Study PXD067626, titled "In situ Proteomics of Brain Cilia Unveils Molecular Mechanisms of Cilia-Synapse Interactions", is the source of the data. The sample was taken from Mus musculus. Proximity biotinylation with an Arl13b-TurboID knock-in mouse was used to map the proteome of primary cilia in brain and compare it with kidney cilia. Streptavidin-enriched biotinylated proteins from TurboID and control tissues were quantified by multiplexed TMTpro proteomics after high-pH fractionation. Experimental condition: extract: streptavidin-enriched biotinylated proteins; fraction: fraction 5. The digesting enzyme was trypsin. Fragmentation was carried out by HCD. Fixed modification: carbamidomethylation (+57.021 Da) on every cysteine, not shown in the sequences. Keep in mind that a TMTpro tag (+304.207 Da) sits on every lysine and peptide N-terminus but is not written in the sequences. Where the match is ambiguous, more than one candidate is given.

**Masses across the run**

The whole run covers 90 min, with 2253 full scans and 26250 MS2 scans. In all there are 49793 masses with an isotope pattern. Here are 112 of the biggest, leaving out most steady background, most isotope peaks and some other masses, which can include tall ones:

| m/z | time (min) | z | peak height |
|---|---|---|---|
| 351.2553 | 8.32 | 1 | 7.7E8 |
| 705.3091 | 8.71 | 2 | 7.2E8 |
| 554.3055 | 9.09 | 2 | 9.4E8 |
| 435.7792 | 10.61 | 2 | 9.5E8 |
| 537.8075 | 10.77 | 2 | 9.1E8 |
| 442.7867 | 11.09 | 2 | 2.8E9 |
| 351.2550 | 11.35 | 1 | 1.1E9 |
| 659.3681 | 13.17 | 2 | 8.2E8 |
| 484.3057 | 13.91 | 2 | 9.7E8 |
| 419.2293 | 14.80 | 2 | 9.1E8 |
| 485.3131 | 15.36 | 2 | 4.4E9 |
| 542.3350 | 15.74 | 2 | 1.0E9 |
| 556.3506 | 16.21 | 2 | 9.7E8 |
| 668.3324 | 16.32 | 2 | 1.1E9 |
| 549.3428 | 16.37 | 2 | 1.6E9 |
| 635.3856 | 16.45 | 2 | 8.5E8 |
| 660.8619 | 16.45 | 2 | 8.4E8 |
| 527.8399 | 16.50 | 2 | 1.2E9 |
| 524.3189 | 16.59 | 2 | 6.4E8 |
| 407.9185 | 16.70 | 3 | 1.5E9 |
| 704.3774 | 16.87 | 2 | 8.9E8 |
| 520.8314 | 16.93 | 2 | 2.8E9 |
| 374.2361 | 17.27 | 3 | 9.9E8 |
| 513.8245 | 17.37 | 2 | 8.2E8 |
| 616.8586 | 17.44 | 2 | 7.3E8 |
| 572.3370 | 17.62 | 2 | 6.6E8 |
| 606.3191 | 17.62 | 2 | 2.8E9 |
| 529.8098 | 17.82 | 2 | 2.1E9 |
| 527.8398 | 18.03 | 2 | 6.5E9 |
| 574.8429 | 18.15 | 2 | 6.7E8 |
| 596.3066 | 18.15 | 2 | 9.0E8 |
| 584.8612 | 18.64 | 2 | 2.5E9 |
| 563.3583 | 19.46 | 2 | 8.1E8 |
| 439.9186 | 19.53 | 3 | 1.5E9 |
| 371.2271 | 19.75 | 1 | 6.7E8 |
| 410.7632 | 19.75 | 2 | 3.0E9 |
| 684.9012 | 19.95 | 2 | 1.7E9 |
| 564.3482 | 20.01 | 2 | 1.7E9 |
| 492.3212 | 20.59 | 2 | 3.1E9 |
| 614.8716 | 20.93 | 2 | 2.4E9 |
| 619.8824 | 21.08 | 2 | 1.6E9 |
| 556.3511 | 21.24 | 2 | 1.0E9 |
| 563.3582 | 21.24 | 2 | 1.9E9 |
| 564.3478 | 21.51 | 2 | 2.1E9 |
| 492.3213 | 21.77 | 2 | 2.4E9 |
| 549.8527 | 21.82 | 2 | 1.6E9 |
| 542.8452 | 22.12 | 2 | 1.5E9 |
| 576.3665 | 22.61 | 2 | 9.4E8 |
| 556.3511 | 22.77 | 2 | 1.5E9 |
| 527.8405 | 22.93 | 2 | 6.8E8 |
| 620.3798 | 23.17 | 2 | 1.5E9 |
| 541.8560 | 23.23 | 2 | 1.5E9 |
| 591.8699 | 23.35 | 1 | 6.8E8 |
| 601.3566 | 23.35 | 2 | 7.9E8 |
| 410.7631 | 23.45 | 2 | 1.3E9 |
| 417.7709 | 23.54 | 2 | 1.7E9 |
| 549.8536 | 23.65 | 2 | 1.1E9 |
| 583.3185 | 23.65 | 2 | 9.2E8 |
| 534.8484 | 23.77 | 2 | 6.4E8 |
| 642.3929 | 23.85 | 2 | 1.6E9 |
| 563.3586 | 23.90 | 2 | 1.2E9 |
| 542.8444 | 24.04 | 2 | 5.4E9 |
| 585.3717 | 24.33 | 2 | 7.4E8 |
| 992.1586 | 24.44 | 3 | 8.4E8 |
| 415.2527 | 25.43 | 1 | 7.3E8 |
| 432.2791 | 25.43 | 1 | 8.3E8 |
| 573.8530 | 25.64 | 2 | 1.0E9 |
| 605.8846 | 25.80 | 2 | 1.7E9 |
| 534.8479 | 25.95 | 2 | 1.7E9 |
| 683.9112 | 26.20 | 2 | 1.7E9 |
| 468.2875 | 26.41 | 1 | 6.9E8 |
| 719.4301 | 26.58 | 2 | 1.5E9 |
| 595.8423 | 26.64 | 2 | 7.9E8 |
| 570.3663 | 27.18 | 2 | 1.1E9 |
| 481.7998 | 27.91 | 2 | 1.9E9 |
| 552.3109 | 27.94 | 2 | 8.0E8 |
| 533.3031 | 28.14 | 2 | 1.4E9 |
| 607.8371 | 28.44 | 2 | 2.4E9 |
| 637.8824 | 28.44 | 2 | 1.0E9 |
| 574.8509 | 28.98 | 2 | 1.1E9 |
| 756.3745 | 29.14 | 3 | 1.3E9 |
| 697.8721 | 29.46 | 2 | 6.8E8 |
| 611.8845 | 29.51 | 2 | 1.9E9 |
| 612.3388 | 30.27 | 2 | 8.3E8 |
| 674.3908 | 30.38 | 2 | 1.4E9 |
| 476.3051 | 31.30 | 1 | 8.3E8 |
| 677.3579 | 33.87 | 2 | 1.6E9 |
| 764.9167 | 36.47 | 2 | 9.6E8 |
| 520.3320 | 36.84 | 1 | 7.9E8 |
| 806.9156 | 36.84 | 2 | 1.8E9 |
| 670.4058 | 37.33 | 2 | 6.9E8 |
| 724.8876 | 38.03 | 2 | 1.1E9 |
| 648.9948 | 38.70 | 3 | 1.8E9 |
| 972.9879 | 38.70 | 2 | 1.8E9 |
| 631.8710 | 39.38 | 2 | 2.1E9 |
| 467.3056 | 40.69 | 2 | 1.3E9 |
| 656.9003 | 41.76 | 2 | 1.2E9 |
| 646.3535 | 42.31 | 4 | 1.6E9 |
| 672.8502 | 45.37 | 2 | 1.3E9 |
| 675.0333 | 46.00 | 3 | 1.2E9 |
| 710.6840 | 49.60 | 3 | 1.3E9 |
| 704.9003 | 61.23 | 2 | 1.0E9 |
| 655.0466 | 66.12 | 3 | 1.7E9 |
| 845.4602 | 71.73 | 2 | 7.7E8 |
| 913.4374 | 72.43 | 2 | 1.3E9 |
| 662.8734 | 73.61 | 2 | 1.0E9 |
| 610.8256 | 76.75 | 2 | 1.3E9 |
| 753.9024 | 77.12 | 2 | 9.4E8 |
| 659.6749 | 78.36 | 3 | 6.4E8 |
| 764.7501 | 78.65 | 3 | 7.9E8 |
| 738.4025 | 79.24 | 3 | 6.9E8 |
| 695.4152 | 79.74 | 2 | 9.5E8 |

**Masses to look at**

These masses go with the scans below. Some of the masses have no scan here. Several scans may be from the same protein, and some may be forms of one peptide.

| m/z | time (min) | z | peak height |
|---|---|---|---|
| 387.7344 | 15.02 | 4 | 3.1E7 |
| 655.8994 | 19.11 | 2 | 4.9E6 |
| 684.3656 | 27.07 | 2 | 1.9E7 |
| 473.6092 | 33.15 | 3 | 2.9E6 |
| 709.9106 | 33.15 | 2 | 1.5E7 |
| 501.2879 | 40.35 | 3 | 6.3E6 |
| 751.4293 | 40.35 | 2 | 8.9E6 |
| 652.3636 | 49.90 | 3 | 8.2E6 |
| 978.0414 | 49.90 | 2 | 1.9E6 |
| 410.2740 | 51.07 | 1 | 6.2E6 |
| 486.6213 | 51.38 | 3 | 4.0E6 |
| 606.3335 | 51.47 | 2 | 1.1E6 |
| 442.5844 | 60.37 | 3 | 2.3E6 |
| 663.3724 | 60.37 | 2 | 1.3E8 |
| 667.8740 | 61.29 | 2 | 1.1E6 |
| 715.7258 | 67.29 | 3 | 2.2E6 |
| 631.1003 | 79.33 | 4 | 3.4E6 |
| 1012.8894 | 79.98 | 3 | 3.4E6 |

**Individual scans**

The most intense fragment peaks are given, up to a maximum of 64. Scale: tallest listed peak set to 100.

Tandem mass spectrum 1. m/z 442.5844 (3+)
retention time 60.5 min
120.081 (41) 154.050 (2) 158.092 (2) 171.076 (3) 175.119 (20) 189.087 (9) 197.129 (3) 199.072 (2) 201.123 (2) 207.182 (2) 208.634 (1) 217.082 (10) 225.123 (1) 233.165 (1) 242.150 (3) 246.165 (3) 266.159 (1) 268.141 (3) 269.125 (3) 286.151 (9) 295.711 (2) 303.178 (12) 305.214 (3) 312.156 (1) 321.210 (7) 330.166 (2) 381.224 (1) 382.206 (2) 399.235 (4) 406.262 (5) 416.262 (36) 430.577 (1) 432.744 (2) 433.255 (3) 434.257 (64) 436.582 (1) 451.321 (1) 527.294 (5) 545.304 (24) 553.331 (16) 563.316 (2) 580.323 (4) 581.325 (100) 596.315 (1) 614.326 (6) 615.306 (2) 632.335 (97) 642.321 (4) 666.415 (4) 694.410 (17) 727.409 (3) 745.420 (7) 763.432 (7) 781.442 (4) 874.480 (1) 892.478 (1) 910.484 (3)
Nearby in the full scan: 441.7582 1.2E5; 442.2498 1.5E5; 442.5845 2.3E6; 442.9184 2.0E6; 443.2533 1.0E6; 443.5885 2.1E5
Fragment annotation: 175.119 y(1) | 303.178 y(2) | 416.262 y(3) | 208.634 y(3)^2 | 545.304 y(4) | 632.335 y(5) | 745.420 y(6) | 434.257 b(1) | 581.325 b(2) | 694.410 b(3) | 781.442 b(4) | 910.484 b(5) | 158.092 y(1)-NH3 | 286.151 y(2)-NH3 | 399.235 y(3)-NH3 | 527.294 y(4)-H2O | 614.326 y(5)-H2O | 615.306 y(5)-NH3 | 727.409 y(6)-H2O | 874.480 y(7)-H2O | 563.316 b(2)-H2O | 763.432 b(4)-H2O | 406.262 a(1) | 553.331 a(2) | 666.415 a(3) | 436.582 precursor-H2O^3 | 189.087 SE-CO internal | 199.072 SE-H2O internal | 201.123 LS internal | 217.082 SE internal | 242.150 LQ internal | 312.156 LSE-H2O internal | 330.166 LSE internal | 120.081 F immonium | 305.214 tag ion
Proposed peptide: EFLSELQR, 0.99
From: Septin-8 (Septin8, Q8CHH9)

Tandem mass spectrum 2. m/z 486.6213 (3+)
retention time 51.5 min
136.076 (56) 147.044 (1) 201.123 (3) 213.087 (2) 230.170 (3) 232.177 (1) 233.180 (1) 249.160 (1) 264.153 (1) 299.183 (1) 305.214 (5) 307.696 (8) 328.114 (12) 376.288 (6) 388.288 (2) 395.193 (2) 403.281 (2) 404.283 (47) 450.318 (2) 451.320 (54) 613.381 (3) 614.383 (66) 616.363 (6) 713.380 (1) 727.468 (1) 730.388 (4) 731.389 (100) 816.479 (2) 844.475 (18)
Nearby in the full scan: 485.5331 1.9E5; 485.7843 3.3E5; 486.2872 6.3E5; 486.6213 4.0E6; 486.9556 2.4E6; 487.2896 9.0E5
Fragment annotation: 451.320 y(1) | 614.383 y(2) | 307.696 y(2)^2 | 727.468 y(3) | 404.283 b(1) | 616.363 b(3) | 731.389 b(4) | 844.475 b(5) | 299.183 y(2)-NH3^2 | 713.380 b(4)-H2O | 376.288 a(1) | 816.479 a(5) | 213.087 PD internal | 328.114 PDD internal | 136.076 Y immonium | 305.214 tag ion
Proposed peptide: VPDDIYK, 0.99
From: 26S proteasome non-ATPase regulatory subunit 2 (Psmd2, Q8VDM4)

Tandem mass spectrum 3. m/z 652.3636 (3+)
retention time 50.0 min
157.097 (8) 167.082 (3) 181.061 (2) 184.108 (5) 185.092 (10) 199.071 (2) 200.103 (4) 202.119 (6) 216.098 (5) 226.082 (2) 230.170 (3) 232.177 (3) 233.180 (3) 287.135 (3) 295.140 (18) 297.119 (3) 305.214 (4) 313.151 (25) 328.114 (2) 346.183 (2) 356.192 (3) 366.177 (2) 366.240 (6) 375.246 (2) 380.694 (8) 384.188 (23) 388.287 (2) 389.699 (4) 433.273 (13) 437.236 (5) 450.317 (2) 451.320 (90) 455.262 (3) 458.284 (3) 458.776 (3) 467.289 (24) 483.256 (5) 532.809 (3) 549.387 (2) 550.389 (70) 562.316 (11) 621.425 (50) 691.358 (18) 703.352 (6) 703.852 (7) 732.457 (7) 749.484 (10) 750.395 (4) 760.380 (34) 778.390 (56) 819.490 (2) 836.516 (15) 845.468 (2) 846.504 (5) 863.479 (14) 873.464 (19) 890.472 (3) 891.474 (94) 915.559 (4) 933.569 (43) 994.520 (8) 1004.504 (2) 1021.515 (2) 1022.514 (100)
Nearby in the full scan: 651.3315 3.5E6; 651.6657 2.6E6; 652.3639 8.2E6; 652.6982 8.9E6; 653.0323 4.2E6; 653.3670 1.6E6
Fragment annotation: 451.320 y(1) | 550.389 y(2) | 621.425 y(3) | 749.484 y(4) | 375.246 y(4)^2 | 836.516 y(5) | 933.569 y(6) | 467.289 y(6)^2 | 532.809 y(7)^2 | 433.273 b(1) | 562.316 b(2) | 691.358 b(3) | 778.390 b(4) | 891.474 b(5) | 1022.514 b(6) | 732.457 y(4)-NH3 | 819.490 y(5)-NH3 | 915.559 y(6)-H2O | 458.284 y(6)-H2O^2 | 458.776 y(6)-NH3^2 | 760.380 b(4)-H2O | 873.464 b(5)-H2O | 1004.504 b(6)-H2O | 750.395 a(4) | 863.479 a(5) | 994.520 a(6) | 157.097 PS-CO internal | 167.082 PS-H2O internal | 185.092 PS internal | 200.103 QA internal | 216.098 SQ internal | 287.135 SQA internal | 295.140 PSQ-H2O internal | 313.151 PSQ internal | 384.188 PSQA internal | 483.256 PSQAV internal | 305.214 tag ion
Proposed peptide: QEESLMPSQAVK, 0.99
From: EH domain-containing protein 1 (Ehd1, Q9WVK4)

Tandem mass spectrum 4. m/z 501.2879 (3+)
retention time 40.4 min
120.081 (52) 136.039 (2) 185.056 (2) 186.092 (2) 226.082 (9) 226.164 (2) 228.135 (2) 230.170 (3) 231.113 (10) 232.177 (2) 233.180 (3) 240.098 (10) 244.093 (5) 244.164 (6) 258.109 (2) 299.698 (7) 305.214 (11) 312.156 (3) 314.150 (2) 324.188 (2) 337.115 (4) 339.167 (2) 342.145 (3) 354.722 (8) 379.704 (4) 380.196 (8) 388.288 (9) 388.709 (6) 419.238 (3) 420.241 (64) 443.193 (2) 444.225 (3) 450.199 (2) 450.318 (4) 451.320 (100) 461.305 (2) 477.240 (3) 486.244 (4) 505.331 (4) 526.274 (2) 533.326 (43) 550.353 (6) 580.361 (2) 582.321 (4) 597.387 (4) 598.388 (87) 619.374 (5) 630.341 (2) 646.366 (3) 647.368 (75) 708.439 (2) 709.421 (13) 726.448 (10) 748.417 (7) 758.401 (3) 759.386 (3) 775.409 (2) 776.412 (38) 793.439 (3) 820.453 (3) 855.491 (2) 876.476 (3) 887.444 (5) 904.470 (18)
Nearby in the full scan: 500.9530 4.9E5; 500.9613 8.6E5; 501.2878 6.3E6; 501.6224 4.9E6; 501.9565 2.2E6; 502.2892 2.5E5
Fragment annotation: 451.320 y(1) | 226.164 y(1)^2 | 598.388 y(2) | 299.698 y(2)^2 | 726.448 y(3) | 855.491 y(4) | 420.241 b(1) | 533.326 b(2) | 647.368 b(3) | 776.412 b(4) | 904.470 b(5) | 708.439 y(3)-H2O | 709.421 y(3)-NH3 | 630.341 b(3)-NH3 | 758.401 b(4)-H2O | 759.386 b(4)-NH3 | 887.444 b(5)-NH3 | 505.331 a(2) | 619.374 a(3) | 748.417 a(4) | 876.476 a(5) | 226.082 NE-H2O internal | 228.135 LN internal | 240.098 EQ-H2O internal | 244.093 NE internal | 258.109 EQ internal | 120.081 F immonium | 305.214 tag ion
Proposed peptide: DLNEQFK, 0.99
From: Cullin-1 (Cul1, Q9WTX6)

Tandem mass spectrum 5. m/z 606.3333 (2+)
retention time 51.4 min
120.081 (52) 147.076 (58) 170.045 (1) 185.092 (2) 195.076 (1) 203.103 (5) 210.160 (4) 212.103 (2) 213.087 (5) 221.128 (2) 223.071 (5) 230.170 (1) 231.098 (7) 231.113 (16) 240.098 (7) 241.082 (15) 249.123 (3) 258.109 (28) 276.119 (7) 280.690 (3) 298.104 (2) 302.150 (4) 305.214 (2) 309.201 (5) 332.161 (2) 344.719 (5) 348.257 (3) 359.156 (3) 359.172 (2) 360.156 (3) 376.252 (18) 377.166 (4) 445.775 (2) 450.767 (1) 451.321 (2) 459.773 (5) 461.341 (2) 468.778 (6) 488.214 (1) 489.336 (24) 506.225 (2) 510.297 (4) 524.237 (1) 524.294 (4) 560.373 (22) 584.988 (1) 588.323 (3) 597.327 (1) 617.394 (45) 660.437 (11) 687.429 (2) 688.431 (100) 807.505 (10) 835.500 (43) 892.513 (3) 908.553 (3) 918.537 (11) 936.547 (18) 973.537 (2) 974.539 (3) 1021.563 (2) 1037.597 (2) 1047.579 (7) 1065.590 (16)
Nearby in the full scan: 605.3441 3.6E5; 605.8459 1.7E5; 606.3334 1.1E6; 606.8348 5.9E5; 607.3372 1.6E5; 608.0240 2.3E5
Fragment annotation: nothing assigned
Proposed peptide: no peptide assigned

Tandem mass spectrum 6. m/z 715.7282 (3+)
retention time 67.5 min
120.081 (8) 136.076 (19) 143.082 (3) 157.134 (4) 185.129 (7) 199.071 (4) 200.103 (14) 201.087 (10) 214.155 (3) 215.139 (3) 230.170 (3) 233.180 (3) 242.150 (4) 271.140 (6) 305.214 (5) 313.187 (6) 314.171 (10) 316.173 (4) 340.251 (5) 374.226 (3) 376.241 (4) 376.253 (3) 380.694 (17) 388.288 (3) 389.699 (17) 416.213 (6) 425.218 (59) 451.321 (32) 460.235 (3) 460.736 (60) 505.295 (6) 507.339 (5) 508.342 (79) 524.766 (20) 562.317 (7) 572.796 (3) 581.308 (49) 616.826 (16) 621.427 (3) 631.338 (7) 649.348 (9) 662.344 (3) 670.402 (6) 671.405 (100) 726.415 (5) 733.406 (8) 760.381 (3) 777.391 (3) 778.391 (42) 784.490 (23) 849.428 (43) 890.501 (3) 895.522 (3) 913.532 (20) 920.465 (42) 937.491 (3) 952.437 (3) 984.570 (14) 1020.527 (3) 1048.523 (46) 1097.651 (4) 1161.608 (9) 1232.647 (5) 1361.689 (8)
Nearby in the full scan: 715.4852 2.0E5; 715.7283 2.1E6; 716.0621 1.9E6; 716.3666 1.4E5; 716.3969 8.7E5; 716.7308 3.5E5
Fragment annotation: 451.321 y(1) | 508.342 y(2) | 671.405 y(3) | 784.490 y(4) | 913.532 y(5) | 984.570 y(6) | 1097.651 y(7) | 376.253 b(1) | 505.295 b(2) | 562.317 b(3) | 649.348 b(4) | 778.391 b(5) | 849.428 b(6) | 920.465 b(7) | 1048.523 b(8) | 1161.608 b(9) | 1232.647 b(10) | 1361.689 b(11) | 895.522 y(5)-H2O | 631.338 b(4)-H2O | 760.381 b(5)-H2O | 1020.527 a(8) | 143.082 AA internal | 157.134 LA-CO internal | 185.129 LA internal | 200.103 AQ internal | 201.087 EA internal | 214.155 QL-CO internal | 242.150 QL internal | 271.140 AAQ internal | 313.187 AQL internal | 314.171 LAE internal | 136.076 Y immonium | 305.214 tag ion
Proposed peptide: AEGSEAAQLAEIYGK, 0.99
From: ATP-binding cassette sub-family F member 3 (Abcf3, Q8K268)

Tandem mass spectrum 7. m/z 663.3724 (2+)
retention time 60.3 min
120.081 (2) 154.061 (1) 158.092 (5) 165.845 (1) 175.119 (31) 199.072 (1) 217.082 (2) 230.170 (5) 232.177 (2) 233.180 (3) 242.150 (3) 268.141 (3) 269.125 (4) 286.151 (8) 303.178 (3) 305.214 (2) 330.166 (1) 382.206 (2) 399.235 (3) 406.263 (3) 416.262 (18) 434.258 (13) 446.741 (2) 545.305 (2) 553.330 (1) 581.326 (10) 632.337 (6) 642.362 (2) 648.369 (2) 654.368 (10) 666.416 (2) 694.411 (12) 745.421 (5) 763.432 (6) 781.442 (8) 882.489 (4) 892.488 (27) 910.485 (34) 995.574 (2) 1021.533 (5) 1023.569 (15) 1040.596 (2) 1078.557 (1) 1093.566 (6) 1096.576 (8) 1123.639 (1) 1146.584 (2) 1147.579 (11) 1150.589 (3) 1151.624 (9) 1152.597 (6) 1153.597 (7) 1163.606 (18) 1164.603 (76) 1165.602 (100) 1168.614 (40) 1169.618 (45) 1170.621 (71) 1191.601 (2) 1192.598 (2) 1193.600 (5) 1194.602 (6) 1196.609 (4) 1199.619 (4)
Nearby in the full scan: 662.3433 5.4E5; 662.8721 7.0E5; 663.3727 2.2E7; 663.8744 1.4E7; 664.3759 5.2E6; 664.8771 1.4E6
Same neutral mass as scan 1, at another charge and at about the same time. The peaks in common include scan 1's b(4), b(5), y(1), y(2), y(3), y(4), y(5) and y(6).
Fragment annotation: 175.119 y(1) | 303.178 y(2) | 416.262 y(3) | 545.305 y(4) | 632.337 y(5) | 745.421 y(6) | 892.488 y(7) | 434.258 b(1) | 581.326 b(2) | 694.411 b(3) | 781.442 b(4) | 910.485 b(5) | 1023.569 b(6) | 1151.624 b(7) | 158.092 y(1)-NH3 | 286.151 y(2)-NH3 | 399.235 y(3)-NH3 | 763.432 b(4)-H2O | 406.263 a(1) | 553.330 a(2) | 666.416 a(3) | 882.489 a(5) | 995.574 a(6) | 1123.639 a(7) | 654.368 precursor-H2O^2 | 330.166 LSE internal | 120.081 F immonium | 305.214 tag ion
Proposed peptide: EFLSELQR, 0.99
From: Septin-8 (Septin8, Q8CHH9)

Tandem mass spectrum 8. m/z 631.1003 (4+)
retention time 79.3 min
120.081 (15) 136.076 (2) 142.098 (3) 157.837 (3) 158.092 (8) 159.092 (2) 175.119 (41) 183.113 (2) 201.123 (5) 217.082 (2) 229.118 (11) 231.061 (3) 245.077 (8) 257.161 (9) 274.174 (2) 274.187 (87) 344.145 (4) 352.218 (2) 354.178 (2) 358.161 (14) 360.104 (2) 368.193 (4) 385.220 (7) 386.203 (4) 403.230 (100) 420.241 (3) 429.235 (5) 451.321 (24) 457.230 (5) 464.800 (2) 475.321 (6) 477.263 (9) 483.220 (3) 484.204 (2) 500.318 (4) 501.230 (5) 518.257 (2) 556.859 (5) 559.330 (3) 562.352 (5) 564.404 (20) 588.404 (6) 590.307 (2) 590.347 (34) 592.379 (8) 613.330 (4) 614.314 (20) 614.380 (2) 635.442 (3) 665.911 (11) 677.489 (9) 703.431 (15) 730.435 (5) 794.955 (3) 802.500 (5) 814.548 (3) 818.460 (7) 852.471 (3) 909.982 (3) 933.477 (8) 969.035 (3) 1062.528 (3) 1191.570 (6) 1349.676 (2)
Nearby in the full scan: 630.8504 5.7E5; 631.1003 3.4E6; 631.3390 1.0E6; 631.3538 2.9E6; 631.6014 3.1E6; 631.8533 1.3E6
Fragment annotation: 451.321 y(1) | 564.404 y(2) | 677.489 y(3) | 814.548 y(4) | 464.800 y(5)^2 | 500.318 y(6)^2 | 556.859 y(7)^2 | 592.379 y(8)^2 | 665.911 y(9)^2 | 730.435 y(10)^2 | 794.955 y(11)^2 | 852.471 y(12)^2 | 909.982 y(13)^2 | 420.241 b(1) | 477.263 b(2) | 590.347 b(3) | 703.431 b(4) | 818.460 b(5) | 933.477 b(6) | 1062.528 b(7) | 1191.570 b(8) | 562.352 a(3) | 201.123 LD-CO internal | 217.082 DE-CO internal | 229.118 LD internal | 231.061 DD internal | 245.077 DE internal | 344.145 LDD internal | 360.104 DDE internal | 457.230 LLDD internal | 120.081 F immonium
Proposed peptide: DGLLDDEEFALANHLIK, 0.99
From: EH domain-containing protein 1 (Ehd1, Q9WVK4)

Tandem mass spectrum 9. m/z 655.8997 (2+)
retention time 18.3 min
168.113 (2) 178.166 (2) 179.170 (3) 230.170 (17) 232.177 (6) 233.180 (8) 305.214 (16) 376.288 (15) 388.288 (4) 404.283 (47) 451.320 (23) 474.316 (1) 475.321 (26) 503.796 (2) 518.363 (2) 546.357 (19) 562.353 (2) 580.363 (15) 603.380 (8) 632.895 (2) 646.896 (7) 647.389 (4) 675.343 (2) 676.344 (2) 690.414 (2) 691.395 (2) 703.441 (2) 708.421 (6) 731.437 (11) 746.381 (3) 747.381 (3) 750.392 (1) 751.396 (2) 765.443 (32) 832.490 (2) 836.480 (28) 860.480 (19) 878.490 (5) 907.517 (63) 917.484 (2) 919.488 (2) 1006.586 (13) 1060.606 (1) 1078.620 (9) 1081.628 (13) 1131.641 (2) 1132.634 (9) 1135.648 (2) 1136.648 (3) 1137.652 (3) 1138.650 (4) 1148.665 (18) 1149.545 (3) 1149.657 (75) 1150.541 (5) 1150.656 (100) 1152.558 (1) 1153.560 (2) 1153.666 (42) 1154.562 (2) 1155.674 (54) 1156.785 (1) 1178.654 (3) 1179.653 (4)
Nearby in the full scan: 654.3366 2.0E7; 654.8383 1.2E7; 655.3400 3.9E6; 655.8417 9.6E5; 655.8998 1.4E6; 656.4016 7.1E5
Fragment annotation: 451.320 y(1) | 580.363 y(2) | 708.421 y(3) | 765.443 y(4) | 836.480 y(5) | 907.517 y(6) | 404.283 b(1) | 475.321 b(2) | 546.357 b(3) | 603.380 b(4) | 731.437 b(5) | 860.480 b(6) | 562.353 y(2)-H2O | 690.414 y(3)-H2O | 691.395 y(3)-NH3 | 376.288 a(1) | 518.363 a(3) | 703.441 a(5) | 832.490 a(6) | 646.896 precursor-H2O^2 | 647.389 precursor-NH3^2 | 305.214 tag ion
Proposed peptide: VAAGQEK, 0.99
From: RING finger protein 141 (Rnf141, Q99MB7)

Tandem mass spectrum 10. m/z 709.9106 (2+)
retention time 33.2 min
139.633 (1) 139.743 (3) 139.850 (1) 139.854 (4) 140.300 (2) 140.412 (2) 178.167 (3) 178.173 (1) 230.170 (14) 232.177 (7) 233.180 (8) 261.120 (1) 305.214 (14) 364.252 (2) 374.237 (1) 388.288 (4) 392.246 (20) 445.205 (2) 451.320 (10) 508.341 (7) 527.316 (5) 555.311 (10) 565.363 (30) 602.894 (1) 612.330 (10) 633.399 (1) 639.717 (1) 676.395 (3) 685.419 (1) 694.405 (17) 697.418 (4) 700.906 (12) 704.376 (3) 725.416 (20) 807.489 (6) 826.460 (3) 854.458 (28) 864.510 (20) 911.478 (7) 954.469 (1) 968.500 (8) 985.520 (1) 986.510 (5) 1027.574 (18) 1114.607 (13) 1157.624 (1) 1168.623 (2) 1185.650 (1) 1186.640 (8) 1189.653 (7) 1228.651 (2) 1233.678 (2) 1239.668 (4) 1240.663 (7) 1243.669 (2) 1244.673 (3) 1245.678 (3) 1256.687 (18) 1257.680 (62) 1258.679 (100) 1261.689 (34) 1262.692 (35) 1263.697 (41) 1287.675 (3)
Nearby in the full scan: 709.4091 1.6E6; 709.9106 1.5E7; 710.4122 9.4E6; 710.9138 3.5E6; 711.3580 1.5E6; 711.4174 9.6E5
Fragment annotation: 451.320 y(1) | 508.341 y(2) | 565.363 y(3) | 694.405 y(4) | 807.489 y(5) | 864.510 y(6) | 1027.574 y(7) | 392.246 b(1) | 555.311 b(2) | 612.330 b(3) | 725.416 b(4) | 854.458 b(5) | 911.478 b(6) | 968.500 b(7) | 676.395 y(4)-H2O | 364.252 a(1) | 527.316 a(2) | 697.418 a(4) | 826.460 a(5) | 700.906 precursor-H2O^2 | 305.214 tag ion
Proposed peptide: SYGLEGGK, 0.99
From: Atlastin-2 (Atl2, Q6PA06)

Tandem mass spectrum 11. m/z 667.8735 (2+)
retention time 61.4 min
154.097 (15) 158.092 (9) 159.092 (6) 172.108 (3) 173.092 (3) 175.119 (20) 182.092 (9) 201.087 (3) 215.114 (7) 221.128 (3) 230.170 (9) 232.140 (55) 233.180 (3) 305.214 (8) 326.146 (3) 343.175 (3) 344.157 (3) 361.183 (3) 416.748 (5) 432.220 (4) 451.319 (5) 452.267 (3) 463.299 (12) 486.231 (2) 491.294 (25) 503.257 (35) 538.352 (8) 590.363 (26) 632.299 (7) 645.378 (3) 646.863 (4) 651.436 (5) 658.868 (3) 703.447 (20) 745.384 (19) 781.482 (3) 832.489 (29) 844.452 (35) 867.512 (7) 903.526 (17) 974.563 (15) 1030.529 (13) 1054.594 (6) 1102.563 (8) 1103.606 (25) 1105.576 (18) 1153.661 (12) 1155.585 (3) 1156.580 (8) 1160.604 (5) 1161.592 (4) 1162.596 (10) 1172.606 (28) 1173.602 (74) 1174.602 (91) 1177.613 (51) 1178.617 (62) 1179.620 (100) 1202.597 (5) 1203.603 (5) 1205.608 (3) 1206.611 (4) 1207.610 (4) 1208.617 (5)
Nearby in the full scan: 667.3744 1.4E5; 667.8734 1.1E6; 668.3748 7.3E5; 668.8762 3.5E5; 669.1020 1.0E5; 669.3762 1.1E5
Fragment annotation: 175.119 y(1) | 232.140 y(2) | 361.183 y(3) | 432.220 y(4) | 503.257 y(5) | 632.299 y(6) | 745.384 y(7) | 844.452 y(8) | 491.294 b(1) | 590.363 b(2) | 703.447 b(3) | 832.489 b(4) | 903.526 b(5) | 974.563 b(6) | 1103.606 b(7) | 158.092 y(1)-NH3 | 215.114 y(2)-NH3 | 343.175 y(3)-H2O | 344.157 y(3)-NH3 | 486.231 y(5)-NH3 | 463.299 a(1) | 658.868 precursor-H2O^2 | 159.092 W immonium | 305.214 tag ion
Proposed peptide: WVIEAAEGR, 0.99
From: Seizure 6-like protein 2 (Sez6l2, Q4V9Z5)

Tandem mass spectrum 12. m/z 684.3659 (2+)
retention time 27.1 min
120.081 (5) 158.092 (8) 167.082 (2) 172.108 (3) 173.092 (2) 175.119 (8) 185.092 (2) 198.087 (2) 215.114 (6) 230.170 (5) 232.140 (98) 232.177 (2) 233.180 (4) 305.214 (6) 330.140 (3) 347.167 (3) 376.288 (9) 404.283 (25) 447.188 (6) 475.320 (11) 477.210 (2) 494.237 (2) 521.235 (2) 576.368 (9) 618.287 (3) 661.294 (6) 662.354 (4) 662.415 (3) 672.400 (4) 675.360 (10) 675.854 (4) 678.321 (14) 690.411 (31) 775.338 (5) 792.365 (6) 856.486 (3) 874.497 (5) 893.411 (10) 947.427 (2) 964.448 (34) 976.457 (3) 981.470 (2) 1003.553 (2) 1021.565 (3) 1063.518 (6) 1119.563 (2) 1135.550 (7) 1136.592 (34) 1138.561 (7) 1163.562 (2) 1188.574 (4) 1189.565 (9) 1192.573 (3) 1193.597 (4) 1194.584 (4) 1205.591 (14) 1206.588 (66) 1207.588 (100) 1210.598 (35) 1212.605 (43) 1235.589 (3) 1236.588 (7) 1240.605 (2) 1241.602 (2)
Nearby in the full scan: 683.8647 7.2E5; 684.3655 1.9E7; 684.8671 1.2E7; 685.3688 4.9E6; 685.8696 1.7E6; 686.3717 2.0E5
Fragment annotation: 175.119 y(1) | 232.140 y(2) | 347.167 y(3) | 494.237 y(4) | 678.321 y(6) | 792.365 y(7) | 893.411 y(8) | 964.448 y(9) | 404.283 b(1) | 475.320 b(2) | 576.368 b(3) | 690.411 b(4) | 874.497 b(6) | 1021.565 b(7) | 1136.592 b(8) | 158.092 y(1)-NH3 | 215.114 y(2)-NH3 | 330.140 y(3)-NH3 | 477.210 y(4)-NH3 | 661.294 y(6)-NH3 | 775.338 y(7)-NH3 | 947.427 y(9)-NH3 | 672.400 b(4)-H2O | 856.486 b(6)-H2O | 1003.553 b(7)-H2O | 1119.563 b(8)-NH3 | 376.288 a(1) | 662.415 a(4) | 675.360 precursor-H2O^2 | 675.854 precursor-NH3^2 | 167.082 PS-H2O internal | 173.092 AT internal | 185.092 PS internal | 447.188 PSFD internal | 120.081 F immonium | 305.214 tag ion
Proposed peptide: VATNPSFDGR, 0.99
From: Atlastin-2 (Atl2, Q6PA06)

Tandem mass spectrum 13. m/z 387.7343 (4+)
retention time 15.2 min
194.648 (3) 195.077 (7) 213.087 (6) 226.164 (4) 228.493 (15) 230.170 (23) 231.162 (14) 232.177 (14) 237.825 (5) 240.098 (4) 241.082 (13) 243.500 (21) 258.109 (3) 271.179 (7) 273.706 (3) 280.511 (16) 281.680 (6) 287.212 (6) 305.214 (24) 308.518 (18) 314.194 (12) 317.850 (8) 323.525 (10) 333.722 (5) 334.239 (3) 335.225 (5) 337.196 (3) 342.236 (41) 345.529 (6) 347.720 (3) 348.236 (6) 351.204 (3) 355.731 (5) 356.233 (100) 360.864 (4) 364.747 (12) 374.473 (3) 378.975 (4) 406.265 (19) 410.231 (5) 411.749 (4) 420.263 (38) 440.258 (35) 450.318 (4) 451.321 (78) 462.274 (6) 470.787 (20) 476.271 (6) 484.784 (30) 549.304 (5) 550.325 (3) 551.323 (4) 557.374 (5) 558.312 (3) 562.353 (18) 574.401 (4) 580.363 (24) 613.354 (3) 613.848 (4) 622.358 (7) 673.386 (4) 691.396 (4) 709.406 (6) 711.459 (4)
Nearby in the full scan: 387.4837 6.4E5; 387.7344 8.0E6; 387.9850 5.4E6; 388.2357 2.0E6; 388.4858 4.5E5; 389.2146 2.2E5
Fragment annotation: 451.321 y(1) | 226.164 y(1)^2 | 580.363 y(2) | 709.406 y(3) | 231.162 b(1)^2 | 574.401 b(2) | 711.459 b(3) | 356.233 b(3)^2 | 237.825 b(3)^3 | 420.263 b(4)^2 | 280.511 b(4)^3 | 484.784 b(5)^2 | 323.525 b(5)^3 | 549.304 b(6)^2 | 562.353 y(2)-H2O | 281.680 y(2)-H2O^2 | 691.396 y(3)-H2O | 410.231 y(4)-H2O^2 | 557.374 b(2)-NH3 | 347.720 b(3)-NH3^2 | 411.749 b(4)-NH3^2 | 476.271 b(5)-NH3^2 | 240.098 QE-H2O internal | 258.109 QE internal | 305.214 tag ion
Proposed peptide: RIHQEEK, 0.99
From: Septin-8 (Septin8, Q8CHH9)

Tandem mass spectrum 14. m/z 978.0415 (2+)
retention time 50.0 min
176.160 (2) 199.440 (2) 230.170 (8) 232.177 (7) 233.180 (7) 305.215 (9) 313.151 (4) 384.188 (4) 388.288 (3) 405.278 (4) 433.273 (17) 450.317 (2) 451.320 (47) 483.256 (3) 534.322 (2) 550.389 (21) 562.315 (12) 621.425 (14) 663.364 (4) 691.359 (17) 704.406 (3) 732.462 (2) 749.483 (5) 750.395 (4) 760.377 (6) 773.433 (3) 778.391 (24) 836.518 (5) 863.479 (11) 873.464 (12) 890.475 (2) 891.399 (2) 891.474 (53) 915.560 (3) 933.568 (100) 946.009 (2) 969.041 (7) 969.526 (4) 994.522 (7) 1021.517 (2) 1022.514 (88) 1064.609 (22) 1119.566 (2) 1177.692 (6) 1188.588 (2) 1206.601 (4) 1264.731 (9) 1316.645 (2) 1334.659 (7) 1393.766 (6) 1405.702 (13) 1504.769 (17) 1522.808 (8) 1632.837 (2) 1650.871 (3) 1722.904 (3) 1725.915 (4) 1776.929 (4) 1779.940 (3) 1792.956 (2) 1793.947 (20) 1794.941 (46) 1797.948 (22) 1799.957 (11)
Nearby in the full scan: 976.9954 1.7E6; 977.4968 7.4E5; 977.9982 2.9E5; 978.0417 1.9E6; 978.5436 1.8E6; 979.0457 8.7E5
The same neutral mass as scan 3, in a different charge state and at about the same time. Recurring here: that scan's b(5), b(6), y(1), y(2), y(3), y(4), y(5) and y(6).
Fragment annotation: 451.320 y(1) | 550.389 y(2) | 621.425 y(3) | 749.483 y(4) | 836.518 y(5) | 933.568 y(6) | 1064.609 y(7) | 1177.692 y(8) | 1264.731 y(9) | 1393.766 y(10) | 1522.808 y(11) | 433.273 b(1) | 562.315 b(2) | 691.359 b(3) | 778.391 b(4) | 891.474 b(5) | 1022.514 b(6) | 1119.566 b(7) | 1206.601 b(8) | 1334.659 b(9) | 1405.702 b(10) | 1504.769 b(11) | 732.462 y(4)-NH3 | 915.560 y(6)-H2O | 760.377 b(4)-H2O | 873.464 b(5)-H2O | 1188.588 b(8)-H2O | 1316.645 b(9)-H2O | 405.278 a(1) | 534.322 a(2) | 663.364 a(3) | 750.395 a(4) | 863.479 a(5) | 994.522 a(6) | 969.041 precursor-H2O^2 | 969.526 precursor-NH3^2 | 313.151 PSQ internal | 384.188 PSQA internal | 483.256 PSQAV internal | 305.215 tag ion
Proposed peptide: QEESLMPSQAVK, 0.99
From: EH domain-containing protein 1 (Ehd1, Q9WVK4)

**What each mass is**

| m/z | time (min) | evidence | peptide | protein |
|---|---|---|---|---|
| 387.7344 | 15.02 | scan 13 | RIHQEEK | Septin8 |
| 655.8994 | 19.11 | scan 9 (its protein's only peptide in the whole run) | VAAGQEK | Rnf141 (rests on one peptide) |
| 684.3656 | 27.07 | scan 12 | VATNPSFDGR | Atl2 |
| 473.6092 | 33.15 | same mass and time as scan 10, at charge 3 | SYGLEGGK | Atl2 |
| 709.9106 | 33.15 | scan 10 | SYGLEGGK | Atl2 |
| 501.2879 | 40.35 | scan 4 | DLNEQFK | Cul1 |
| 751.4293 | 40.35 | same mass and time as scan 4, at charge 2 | DLNEQFK | Cul1 |
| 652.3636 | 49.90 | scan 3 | QEESLMPSQAVK | Ehd1 |
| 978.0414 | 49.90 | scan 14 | QEESLMPSQAVK | Ehd1 |
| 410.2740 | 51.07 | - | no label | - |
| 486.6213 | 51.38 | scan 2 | VPDDIYK | Psmd2 |
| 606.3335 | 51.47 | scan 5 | no label | - |
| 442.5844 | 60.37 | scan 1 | EFLSELQR | Septin8 |
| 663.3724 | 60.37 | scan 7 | EFLSELQR | Septin8 |
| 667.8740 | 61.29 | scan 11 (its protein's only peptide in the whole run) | WVIEAAEGR | Sez6l2 (rests on one peptide) |
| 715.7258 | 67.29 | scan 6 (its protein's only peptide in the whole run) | AEGSEAAQLAEIYGK | Abcf3 (rests on one peptide) |
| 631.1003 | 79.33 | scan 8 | DGLLDDEEFALANHLIK | Ehd1 |
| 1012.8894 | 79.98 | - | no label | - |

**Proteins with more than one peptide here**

- Scans 1, 7 and 13: 2 peptides of Septin-8 (Septin8, Q8CHH9). These scans cover residues 332-339 and 375-381 of its 429 residues.
- Scans 3, 8 and 14: 2 peptides of EH domain-containing protein 1 (Ehd1, Q9WVK4). These scans cover residues 399-410 and 493-509 of its 534 residues.
- Scans 10 and 12: 2 peptides of Atlastin-2 (Atl2, Q6PA06). These scans cover residues 253-260 and 303-312 of its 583 residues.